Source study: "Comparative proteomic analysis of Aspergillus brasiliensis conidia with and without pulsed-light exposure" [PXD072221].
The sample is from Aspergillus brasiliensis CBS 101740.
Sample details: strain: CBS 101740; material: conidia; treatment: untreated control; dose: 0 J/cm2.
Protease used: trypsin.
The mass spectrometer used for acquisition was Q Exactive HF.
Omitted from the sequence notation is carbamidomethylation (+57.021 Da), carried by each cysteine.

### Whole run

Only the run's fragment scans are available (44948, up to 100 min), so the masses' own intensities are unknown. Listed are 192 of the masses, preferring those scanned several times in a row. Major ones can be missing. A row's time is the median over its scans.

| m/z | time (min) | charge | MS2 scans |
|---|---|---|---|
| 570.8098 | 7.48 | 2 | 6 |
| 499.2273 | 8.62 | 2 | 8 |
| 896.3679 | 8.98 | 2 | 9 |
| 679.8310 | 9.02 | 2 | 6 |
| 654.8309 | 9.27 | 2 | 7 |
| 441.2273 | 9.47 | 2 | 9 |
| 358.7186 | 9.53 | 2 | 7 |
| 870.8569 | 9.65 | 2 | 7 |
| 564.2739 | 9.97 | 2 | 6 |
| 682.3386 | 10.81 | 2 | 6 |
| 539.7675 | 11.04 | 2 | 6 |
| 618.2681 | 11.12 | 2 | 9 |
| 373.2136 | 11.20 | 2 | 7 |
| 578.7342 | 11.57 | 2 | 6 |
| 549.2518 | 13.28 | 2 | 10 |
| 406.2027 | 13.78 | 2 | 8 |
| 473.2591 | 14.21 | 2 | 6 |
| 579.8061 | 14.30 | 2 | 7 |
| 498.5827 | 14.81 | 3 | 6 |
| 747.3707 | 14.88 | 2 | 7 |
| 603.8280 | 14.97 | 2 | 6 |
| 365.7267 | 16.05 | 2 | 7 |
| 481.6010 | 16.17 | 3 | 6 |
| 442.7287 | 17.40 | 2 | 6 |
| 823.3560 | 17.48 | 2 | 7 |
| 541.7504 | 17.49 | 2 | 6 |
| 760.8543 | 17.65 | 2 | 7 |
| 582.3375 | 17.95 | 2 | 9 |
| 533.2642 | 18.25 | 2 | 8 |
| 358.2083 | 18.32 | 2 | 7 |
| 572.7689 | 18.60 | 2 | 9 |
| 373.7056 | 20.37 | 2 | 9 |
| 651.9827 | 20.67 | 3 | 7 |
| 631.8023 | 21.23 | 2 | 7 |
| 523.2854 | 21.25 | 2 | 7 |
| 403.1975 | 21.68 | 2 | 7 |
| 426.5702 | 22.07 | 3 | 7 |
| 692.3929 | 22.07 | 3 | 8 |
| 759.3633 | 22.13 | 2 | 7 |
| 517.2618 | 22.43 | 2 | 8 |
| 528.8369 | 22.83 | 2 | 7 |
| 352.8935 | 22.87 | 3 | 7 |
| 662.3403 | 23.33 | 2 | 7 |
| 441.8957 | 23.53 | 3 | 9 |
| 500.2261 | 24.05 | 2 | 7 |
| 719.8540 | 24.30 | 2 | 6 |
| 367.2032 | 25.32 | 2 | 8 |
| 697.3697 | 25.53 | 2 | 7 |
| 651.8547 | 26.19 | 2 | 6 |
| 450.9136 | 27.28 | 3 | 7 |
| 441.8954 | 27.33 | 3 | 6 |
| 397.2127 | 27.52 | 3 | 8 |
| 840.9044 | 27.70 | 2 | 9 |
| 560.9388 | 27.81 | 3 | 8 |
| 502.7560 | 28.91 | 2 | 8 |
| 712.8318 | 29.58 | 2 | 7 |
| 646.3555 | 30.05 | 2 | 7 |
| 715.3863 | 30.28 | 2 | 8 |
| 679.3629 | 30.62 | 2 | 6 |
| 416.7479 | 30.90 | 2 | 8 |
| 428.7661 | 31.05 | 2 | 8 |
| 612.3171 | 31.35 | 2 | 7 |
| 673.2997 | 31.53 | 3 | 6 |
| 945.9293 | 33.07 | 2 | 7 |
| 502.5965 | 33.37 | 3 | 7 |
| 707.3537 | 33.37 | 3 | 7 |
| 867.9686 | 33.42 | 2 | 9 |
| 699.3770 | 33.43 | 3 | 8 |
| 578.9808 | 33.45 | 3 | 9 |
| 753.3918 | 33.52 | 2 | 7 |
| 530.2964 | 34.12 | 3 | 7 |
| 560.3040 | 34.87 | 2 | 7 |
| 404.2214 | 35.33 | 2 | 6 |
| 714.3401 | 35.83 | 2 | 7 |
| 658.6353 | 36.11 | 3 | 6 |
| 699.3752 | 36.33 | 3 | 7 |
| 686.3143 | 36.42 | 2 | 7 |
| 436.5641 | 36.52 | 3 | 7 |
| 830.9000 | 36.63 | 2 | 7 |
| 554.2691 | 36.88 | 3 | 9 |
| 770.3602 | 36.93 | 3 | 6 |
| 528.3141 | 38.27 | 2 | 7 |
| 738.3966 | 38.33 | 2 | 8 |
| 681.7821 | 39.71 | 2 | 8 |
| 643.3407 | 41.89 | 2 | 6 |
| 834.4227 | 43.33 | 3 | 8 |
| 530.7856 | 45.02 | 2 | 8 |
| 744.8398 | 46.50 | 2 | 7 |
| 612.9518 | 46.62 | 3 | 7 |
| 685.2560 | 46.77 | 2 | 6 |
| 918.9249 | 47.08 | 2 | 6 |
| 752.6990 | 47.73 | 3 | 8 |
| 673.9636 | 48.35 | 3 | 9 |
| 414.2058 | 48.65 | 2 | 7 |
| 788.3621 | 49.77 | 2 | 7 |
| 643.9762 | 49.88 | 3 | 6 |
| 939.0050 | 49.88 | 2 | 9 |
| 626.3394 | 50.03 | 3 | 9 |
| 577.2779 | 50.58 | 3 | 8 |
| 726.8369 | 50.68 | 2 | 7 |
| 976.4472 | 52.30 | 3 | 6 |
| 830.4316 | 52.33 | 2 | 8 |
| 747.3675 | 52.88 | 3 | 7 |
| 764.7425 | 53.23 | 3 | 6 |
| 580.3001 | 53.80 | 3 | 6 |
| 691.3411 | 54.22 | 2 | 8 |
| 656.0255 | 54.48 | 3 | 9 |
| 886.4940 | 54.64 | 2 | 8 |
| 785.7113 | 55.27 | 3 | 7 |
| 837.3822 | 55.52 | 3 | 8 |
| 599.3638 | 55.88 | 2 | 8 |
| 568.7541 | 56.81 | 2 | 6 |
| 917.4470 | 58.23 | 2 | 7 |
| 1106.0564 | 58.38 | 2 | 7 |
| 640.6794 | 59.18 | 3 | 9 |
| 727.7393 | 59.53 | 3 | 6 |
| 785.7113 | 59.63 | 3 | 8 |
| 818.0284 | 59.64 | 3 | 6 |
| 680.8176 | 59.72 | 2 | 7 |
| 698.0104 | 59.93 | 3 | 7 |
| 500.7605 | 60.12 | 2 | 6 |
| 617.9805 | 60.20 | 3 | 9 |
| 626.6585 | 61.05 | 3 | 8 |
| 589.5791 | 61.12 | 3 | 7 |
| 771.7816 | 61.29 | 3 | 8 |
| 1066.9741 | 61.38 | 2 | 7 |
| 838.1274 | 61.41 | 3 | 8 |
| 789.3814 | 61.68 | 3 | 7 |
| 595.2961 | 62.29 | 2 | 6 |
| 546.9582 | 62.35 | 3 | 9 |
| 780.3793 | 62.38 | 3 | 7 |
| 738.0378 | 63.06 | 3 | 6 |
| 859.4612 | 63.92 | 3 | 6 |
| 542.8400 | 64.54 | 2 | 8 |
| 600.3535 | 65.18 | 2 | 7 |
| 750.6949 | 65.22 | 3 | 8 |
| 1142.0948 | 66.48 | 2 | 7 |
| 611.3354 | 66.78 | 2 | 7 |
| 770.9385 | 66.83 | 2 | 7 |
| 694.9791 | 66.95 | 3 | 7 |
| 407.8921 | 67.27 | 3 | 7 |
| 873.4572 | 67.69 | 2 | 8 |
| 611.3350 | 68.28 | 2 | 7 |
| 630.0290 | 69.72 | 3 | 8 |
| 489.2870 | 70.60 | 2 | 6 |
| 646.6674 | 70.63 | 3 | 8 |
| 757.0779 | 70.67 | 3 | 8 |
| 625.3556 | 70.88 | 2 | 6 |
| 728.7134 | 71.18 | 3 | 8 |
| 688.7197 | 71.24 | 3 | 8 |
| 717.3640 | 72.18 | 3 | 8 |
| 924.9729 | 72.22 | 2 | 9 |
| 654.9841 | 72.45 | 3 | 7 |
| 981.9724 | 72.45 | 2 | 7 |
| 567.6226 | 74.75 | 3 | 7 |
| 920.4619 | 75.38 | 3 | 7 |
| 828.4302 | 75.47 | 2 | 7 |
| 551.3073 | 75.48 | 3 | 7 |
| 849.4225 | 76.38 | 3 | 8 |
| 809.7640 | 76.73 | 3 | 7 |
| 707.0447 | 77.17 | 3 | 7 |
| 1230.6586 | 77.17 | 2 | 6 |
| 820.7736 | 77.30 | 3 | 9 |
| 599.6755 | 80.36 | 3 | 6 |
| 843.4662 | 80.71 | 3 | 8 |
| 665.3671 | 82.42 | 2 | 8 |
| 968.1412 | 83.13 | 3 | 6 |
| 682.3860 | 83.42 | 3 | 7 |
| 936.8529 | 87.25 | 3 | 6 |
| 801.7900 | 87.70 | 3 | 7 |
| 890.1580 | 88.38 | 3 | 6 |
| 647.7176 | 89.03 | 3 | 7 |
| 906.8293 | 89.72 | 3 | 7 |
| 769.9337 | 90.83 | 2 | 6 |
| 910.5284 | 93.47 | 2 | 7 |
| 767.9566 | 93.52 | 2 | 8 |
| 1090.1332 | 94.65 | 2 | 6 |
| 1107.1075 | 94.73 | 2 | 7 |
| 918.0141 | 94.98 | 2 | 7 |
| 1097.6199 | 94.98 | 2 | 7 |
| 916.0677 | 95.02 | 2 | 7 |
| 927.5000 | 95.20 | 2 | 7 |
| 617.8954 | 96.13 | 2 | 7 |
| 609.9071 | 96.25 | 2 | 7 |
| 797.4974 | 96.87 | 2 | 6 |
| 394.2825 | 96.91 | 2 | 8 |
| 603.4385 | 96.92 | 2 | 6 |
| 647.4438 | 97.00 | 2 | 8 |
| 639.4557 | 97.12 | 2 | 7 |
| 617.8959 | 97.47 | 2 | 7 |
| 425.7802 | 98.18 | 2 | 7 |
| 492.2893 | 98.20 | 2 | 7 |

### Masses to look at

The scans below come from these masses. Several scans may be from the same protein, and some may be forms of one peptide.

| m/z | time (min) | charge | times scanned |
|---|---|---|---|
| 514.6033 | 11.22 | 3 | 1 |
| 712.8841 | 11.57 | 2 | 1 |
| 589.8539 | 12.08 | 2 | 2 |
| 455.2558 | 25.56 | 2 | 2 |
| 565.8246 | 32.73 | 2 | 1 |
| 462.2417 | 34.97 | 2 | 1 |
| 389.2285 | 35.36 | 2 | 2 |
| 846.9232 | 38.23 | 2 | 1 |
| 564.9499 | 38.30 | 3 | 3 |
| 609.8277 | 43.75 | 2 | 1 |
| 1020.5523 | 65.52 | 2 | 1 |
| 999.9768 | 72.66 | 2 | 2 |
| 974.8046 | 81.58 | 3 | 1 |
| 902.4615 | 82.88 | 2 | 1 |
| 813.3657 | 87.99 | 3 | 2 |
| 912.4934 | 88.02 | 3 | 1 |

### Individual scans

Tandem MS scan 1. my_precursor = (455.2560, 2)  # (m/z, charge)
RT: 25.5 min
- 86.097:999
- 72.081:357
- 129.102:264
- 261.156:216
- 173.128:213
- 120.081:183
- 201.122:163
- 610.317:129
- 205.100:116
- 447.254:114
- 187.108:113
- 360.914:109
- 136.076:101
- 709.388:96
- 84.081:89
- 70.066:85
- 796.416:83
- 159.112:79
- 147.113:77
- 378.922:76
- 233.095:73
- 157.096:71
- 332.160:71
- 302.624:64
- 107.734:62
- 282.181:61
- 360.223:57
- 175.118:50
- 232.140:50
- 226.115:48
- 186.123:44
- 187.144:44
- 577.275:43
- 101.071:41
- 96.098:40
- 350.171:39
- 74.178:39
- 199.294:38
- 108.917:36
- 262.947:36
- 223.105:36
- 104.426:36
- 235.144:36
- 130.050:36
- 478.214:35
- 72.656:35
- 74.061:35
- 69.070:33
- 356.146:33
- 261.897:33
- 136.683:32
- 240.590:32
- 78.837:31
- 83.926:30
Fragment assignments:
* 72.081 = V immonium
* 84.081 = K-NH3 immonium
* 86.097 = L/I immonium
* 129.102 = y1-H2O
* 136.076 = Y immonium
* 147.113 = y1
* 159.112 = int SV-CO
* 173.128 = a2
* 187.108 = int SV
* 201.122 = b2
* 261.156 = y2
* 282.181 = b3-H2O
* 332.160 = int SVY-H2O
* 350.171 = int SVY
* 360.223 = y3
* 447.254 = y4
* 610.317 = y5
* 709.388 = y6
* 796.416 = y7
Candidates, best first:
  ISVYSVNK: 99%

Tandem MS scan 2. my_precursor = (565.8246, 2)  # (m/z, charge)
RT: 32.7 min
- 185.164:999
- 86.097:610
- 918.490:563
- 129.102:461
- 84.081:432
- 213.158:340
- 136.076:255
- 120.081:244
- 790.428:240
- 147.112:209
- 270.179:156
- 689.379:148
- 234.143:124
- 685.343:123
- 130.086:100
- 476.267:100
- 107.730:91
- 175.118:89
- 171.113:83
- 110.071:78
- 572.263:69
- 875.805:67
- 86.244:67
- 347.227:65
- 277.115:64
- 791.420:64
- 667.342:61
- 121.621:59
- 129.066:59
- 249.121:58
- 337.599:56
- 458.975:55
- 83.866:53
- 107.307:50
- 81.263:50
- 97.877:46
Fragment assignments:
* 84.081 = K-NH3 immonium
* 86.097 = L/I immonium
* 129.066 = int GA
* 129.102 = y1-H2O
* 130.086 = y1-NH3
* 147.112 = y1
* 171.113 = int LG
* 185.164 = a2
* 213.158 = b2
* 234.143 = y2
* 270.179 = b3
* 347.227 = y3
* 476.267 = y4
* 689.379 = y7
* 790.428 = y8
* 918.490 = y10
Candidates, best first:
  VLGATGGVEISK: 99%

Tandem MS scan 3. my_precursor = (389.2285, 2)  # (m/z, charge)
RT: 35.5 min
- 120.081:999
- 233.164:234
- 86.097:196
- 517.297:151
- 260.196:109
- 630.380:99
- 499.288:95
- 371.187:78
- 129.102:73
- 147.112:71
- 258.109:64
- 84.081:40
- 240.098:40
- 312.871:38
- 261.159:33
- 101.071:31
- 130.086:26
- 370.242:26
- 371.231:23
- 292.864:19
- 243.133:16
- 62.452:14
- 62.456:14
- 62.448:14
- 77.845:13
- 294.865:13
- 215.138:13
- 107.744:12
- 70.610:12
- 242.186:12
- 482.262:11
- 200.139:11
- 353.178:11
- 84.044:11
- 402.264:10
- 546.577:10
Fragment assignments:
* 84.081 = K-NH3 immonium
* 86.097 = L/I immonium
* 120.081 = F immonium
* 129.102 = y1-H2O
* 130.086 = y1-NH3
* 147.112 = y1
* 233.164 = a2
* 242.186 = y2-H2O
* 258.109 = int DAA
* 260.196 = y2
* 261.159 = b2
* 499.288 = y5-H2O
* 517.297 = y5
* 630.380 = y6
Candidates, best first:
  FIDAAIK: 80%
  FIGAIEK: 10%
More than one sequence is compatible with the scan.

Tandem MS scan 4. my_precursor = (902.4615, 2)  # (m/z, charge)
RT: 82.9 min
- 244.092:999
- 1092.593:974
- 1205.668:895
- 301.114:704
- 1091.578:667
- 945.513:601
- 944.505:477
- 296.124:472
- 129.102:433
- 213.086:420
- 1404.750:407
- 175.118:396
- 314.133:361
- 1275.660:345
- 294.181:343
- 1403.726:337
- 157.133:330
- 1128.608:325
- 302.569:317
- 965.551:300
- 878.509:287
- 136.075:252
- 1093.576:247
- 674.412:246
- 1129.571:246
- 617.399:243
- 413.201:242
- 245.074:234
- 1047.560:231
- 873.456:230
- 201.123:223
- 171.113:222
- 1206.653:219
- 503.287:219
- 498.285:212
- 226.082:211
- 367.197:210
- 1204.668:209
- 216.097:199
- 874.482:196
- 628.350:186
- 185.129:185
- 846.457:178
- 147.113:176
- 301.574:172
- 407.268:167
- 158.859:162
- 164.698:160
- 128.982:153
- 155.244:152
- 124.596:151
Fragment assignments:
* 129.102 = y1-H2O
* 136.075 = Y immonium
* 147.113 = y1
* 216.097 = a2
* 226.082 = b2-H2O
* 244.092 = b2
* 294.181 = y2
* 301.114 = b3
* 407.268 = y3
* 617.399 = y5
* 674.412 = y6
* 878.509 = y8
* 965.551 = y9
* 1128.608 = y10
* 1275.660 = y11
* 1403.726 = y13
Candidates, best first:
  NEGVGAFYSGFGPILFK via the M+1 peak: 99%

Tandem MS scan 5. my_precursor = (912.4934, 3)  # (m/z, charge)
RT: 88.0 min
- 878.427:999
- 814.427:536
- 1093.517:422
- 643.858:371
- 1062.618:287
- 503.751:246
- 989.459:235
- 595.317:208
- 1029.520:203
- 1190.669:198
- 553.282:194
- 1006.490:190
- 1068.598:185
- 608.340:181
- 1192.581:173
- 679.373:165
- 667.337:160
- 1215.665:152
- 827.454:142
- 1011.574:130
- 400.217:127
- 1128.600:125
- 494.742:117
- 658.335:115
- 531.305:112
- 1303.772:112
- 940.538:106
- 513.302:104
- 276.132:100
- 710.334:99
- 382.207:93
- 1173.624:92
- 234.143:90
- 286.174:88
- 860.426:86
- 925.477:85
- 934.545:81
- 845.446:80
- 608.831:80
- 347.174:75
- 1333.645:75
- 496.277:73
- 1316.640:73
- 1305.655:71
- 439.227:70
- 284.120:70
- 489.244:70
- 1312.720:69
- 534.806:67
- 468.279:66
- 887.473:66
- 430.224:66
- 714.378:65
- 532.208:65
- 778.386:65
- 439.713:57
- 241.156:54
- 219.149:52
Fragment assignments:
* 234.143 = y2
* 276.132 = int AGF
* 284.120 = int PAD
* 286.174 = b3
* 382.207 = b4-H2O
* 400.217 = b4
* 439.713 = y8^2+
* 494.742 = y9-H2O^2+
* 496.277 = b5-NH3
* 503.751 = y9^2+
* 513.302 = b5
* 595.317 = y5
* 710.334 = y6
* 714.378 = b8
* 814.427 = y8-CH4SO
* 827.454 = b9
* 860.426 = y8-H2O
* 878.427 = y8
* 940.538 = b10
* 989.459 = y9-NH3
* 1006.490 = y9
* 1011.574 = b11
* 1029.520 = y10-CH4SO
* 1068.598 = b12
* 1093.517 = y10
* 1192.581 = y11
* 1215.665 = b13
* 1305.655 = y12
Candidates, best first:
  TAINLGSGLIAGFAAALVSQPADTM(ox)LSK via the M+2 peak: 99%

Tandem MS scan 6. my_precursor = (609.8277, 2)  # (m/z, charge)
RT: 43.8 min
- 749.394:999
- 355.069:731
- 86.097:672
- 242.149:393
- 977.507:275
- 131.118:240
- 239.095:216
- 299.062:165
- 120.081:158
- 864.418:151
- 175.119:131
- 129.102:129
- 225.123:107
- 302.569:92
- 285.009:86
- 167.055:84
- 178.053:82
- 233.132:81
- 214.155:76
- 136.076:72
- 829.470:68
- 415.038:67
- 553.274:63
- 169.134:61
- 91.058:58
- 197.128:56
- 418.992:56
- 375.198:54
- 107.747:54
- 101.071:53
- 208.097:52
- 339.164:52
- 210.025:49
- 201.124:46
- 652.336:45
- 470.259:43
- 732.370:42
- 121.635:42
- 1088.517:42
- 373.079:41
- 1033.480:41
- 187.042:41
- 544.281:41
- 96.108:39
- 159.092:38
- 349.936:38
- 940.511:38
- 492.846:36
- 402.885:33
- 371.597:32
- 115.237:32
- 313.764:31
Fragment assignments:
* 86.097 = L/I immonium
* 101.071 = Q immonium
* 136.076 = Y immonium
* 169.134 = int PV-CO
* 175.119 = y1
* 197.128 = int PV
* 201.124 = int VT
* 214.155 = a2
* 225.123 = b2-NH3
* 242.149 = b2
* 375.198 = y6^2+
* 470.259 = b4
* 544.281 = y9-H2O^2+
* 553.274 = y4
* 652.336 = y5
* 732.370 = y6-NH3
* 749.394 = y6
* 864.418 = y7
* 977.507 = y8
* 1088.517 = y9-NH3
Candidates, best first:
  IQLDPVTYNR: 99%

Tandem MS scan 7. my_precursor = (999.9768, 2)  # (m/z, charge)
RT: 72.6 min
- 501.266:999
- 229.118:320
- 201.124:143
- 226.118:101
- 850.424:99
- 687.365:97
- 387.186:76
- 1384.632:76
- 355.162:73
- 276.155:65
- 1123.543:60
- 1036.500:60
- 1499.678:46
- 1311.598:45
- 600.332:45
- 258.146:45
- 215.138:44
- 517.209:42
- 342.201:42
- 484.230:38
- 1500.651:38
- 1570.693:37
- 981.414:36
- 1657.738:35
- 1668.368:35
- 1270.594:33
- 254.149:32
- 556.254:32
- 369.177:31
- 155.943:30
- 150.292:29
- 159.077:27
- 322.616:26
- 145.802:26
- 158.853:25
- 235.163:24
Fragment assignments:
* 159.077 = int SA
* 201.124 = a2
* 226.118 = int PQ
* 229.118 = b2
* 258.146 = y2-H2O
* 276.155 = y2
* 342.201 = b3
* 355.162 = int PQE
* 387.186 = y3-NH3
* 501.266 = y4
* 600.332 = y5
* 687.365 = y6
* 850.424 = y7
* 1036.500 = y8
* 1123.543 = y9
* 1270.594 = y10
* 1384.632 = y12
* 1499.678 = y13
* 1570.693 = y14
* 1657.738 = y15
Candidates, best first:
  VELSADGGFSWYSVPQEK: 99%

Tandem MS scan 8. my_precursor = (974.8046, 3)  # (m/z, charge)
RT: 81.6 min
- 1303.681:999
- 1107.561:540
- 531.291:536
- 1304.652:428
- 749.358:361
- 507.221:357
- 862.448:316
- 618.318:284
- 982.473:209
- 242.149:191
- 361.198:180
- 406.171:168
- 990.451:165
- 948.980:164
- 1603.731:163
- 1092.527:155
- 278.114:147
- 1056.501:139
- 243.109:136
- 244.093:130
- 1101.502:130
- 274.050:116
Fragment assignments:
* 242.149 = int IQ
* 243.109 = int NQ
* 278.114 = b2
* 406.171 = b3
* 507.221 = b4
* 531.291 = y4
* 618.318 = y5
* 749.358 = y6
* 862.448 = y7
* 990.451 = b9
* 1101.502 = b10-NH3
* 1107.561 = y10
* 1303.681 = y12
Candidates, best first:
  YNQTPTDGIQIQEMPVSSAIMSPWTK: 90%

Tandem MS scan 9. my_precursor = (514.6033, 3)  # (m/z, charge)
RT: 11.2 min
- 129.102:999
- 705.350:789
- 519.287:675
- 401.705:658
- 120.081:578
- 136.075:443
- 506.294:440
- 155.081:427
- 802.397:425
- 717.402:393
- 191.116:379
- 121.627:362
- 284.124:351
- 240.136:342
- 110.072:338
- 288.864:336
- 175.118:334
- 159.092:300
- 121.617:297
Fragment assignments:
* 175.118 = y1
* 284.124 = int PGE
* 401.705 = y8^2+
* 519.287 = y5
* 705.350 = y7
* 802.397 = y8
Candidates, best first:
  INKTPGEPGEGTVSR: 90%

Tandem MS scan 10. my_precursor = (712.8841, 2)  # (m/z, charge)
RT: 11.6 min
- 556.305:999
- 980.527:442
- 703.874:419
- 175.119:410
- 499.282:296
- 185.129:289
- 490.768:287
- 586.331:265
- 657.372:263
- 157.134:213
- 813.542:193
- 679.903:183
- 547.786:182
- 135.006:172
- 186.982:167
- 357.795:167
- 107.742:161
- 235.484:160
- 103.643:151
Fragment assignments:
* 157.134 = a2
* 175.119 = y1
* 185.129 = b2
* 490.768 = y9-NH3^2+
* 499.282 = y9^2+
* 547.786 = y10-NH3^2+
* 556.305 = y10^2+
* 586.331 = y5
* 657.372 = y6
* 703.874 = precursor-H2O^2+
* 980.527 = y9-NH3
Candidates, best first:
  AIENPSRAPVQSR: 99%

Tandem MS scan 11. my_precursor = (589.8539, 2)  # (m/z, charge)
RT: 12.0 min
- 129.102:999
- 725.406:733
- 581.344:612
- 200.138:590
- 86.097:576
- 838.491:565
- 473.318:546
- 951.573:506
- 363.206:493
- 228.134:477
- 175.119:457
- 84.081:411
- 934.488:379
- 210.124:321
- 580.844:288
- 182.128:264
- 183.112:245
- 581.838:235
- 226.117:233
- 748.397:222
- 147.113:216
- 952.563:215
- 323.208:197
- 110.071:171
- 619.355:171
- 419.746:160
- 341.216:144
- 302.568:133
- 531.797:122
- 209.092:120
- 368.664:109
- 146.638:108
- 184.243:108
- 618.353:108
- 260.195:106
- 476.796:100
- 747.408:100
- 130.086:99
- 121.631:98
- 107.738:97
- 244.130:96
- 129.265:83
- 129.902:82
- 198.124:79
Fragment assignments:
* 84.081 = K-NH3 immonium
* 86.097 = L/I immonium
* 110.071 = H immonium
* 175.119 = y1
* 200.138 = a2
* 210.124 = b2-H2O
* 228.134 = b2
* 323.208 = b3-H2O
* 341.216 = b3
* 363.206 = y6^2+
* 419.746 = y7^2+
* 473.318 = y4
* 580.844 = precursor-H2O^2+
* 581.344 = precursor-NH3^2+
* 725.406 = y6
* 838.491 = y7
* 951.573 = y8
Candidates, best first:
  QVIIHDGKIR: 99%

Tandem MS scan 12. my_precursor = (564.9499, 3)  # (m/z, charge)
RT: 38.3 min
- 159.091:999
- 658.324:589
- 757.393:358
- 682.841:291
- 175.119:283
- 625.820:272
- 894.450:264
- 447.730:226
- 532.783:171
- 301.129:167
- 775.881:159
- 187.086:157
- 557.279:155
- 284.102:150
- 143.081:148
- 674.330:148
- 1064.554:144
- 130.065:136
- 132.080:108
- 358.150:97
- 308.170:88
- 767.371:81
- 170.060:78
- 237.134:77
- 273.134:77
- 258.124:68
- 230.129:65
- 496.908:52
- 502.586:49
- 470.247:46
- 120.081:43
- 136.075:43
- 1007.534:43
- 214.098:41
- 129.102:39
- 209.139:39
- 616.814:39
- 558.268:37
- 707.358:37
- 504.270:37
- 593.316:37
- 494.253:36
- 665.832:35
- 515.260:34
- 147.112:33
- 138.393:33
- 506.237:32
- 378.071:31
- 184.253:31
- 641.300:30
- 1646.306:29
Fragment assignments:
* 143.081 = b2
* 159.091 = W immonium
* 175.119 = y1
* 209.139 = int HV-CO
* 230.129 = int AW-CO
* 237.134 = int HV
* 258.124 = int AW
* 273.134 = int WN-CO
* 301.129 = int WN
* 308.170 = int GLH
* 358.150 = int NWG
* 447.730 = y8^2+
* 470.247 = y4
* 494.253 = int WGLH
* 504.270 = y9^2+
* 532.783 = y10^2+
* 557.279 = y5
* 616.814 = y11-H2O^2+
* 625.820 = y11^2+
* 641.300 = y6-NH3
* 658.324 = y6
* 674.330 = y12-NH3^2+
* 682.841 = y12^2+
* 757.393 = y7
* 767.371 = y13-NH3^2+
* 775.881 = y13^2+
* 894.450 = y8
* 1007.534 = y9
* 1064.554 = y10
Candidates, best first:
  AAWNWGLHVTSSAHR: 99%

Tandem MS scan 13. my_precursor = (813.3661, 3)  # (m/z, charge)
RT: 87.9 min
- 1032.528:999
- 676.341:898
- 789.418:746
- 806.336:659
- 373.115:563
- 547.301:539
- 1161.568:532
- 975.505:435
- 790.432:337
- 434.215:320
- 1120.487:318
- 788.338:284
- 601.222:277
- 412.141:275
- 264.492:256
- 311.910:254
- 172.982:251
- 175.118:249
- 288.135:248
Fragment assignments:
* 175.118 = y1
* 288.135 = b2
* 373.115 = int PCD
* 434.215 = y3
* 547.301 = y4
* 601.222 = int PCDVE
* 676.341 = y5
* 789.418 = y6
* 806.336 = b6
* 975.505 = y7
* 1032.528 = y8
* 1161.568 = y9
Candidates, best first:
  TWEM(ox)ELPCDVEGWIEIVCR: 99%

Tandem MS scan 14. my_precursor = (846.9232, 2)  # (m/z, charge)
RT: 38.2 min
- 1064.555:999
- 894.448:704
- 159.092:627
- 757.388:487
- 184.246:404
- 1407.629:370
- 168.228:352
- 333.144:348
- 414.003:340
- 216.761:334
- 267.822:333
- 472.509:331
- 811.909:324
Same neutral mass as scan 12, in a different charge state and at about the same time. The peaks in common include scan 12's y7, y8 and y10.
Fragment assignments:
* 159.092 = W immonium
* 757.388 = y7
* 894.448 = y8
* 1064.555 = y10
Candidates, best first:
  AAWNWGLHVTSSAHR: 60%
  anything else: 40%

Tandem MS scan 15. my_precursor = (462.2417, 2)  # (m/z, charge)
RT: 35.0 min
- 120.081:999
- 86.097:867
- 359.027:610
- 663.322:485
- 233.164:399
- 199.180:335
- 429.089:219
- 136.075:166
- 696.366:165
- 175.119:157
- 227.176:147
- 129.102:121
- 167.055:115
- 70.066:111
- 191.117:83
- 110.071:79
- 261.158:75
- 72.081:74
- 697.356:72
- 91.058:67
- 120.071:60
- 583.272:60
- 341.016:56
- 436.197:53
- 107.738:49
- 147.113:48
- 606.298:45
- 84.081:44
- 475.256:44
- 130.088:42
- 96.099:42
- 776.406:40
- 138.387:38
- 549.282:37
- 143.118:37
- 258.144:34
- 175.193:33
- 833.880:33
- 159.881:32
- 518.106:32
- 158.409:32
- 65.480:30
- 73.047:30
Fragment assignments: nothing assigned
Candidates, best first: none found

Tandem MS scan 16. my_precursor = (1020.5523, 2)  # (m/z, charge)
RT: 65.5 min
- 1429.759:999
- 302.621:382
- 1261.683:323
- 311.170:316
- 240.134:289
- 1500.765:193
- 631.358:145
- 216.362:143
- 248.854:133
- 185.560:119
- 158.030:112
Fragment assignments:
* 240.134 = int APA
* 311.170 = int APAA
* 631.358 = y11^2+
* 1261.683 = y11
* 1429.759 = y13
Candidates, best first:
  VEAPAAAPAPQLSGLQLYSR via the M+1 peak: 60%
  anything else: 40%

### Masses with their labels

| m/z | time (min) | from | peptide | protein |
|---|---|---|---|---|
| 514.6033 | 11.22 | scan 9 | INKTPGEPGEGTVSR | Uncharacterized protein (A0A1L9URQ8) |
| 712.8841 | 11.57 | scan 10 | AIENPSRAPVQSR | Oxidoreductase molybdopterin-binding domain-containing protein (A0A1L9UNY7) |
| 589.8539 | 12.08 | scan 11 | QVIIHDGKIR | Oxidoreductase molybdopterin-binding domain-containing protein (A0A1L9UNY7) |
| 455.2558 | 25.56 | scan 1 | ISVYSVNK | Oxidoreductase molybdopterin-binding domain-containing protein (A0A1L9UNY7) |
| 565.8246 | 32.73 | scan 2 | VLGATGGVEISK | Uncharacterized protein (A0A1L9URQ8) |
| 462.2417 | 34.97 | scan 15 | unknown | - |
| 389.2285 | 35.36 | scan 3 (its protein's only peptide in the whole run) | FIDAAIK (uncertain) | NmrA-like domain-containing protein (A0A1L9U880), if the peptide is right (rests on one peptide) |
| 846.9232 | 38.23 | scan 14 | AAWNWGLHVTSSAHR (uncertain) | Oxidoreductase molybdopterin-binding domain-containing protein (A0A1L9UNY7), if the peptide is right |
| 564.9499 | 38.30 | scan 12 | AAWNWGLHVTSSAHR | Oxidoreductase molybdopterin-binding domain-containing protein (A0A1L9UNY7) |
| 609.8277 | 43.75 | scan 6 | IQLDPVTYNR | Uncharacterized protein (A0A1L9URQ8) |
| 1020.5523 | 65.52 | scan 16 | VEAPAAAPAPQLSGLQLYSR via the M+1 peak (uncertain) | Uncharacterized protein (A0A1L9URQ8), if the peptide is right |
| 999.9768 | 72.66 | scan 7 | VELSADGGFSWYSVPQEK | Oxidoreductase molybdopterin-binding domain-containing protein (A0A1L9UNY7) |
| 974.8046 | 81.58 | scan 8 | YNQTPTDGIQIQEMPVSSAIMSPWTK | Oxidoreductase molybdopterin-binding domain-containing protein (A0A1L9UNY7) |
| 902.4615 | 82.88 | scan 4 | NEGVGAFYSGFGPILFK via the M+1 peak | Uncharacterized protein (A0A1L9URQ8) |
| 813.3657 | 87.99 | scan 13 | TWEM(ox)ELPCDVEGWIEIVCR | Oxidoreductase molybdopterin-binding domain-containing protein (A0A1L9UNY7) |
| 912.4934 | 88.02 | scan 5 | TAINLGSGLIAGFAAALVSQPADTM(ox)LSK via the M+2 peak | Uncharacterized protein (A0A1L9URQ8) |

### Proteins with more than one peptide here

- Scans 1, 7, 8, 10, 11, 12 and 13: 7 peptides of Oxidoreductase molybdopterin-binding domain-containing protein (ASPBRDRAFT_173972, A0A1L9UNY7). These scans cover residues 365-377, 389-424, 440-457, 468-486 and 501-523 of its 573 residues. Scan 14 may belong here too.
- Scans 2, 4, 5, 6 and 9: 5 peptides of Uncharacterized protein (ASPBRDRAFT_62951, A0A1L9URQ8). These scans cover residues 52-61, 170-186, 220-262 and 303-314 of its 314 residues. Scan 16 may belong here too.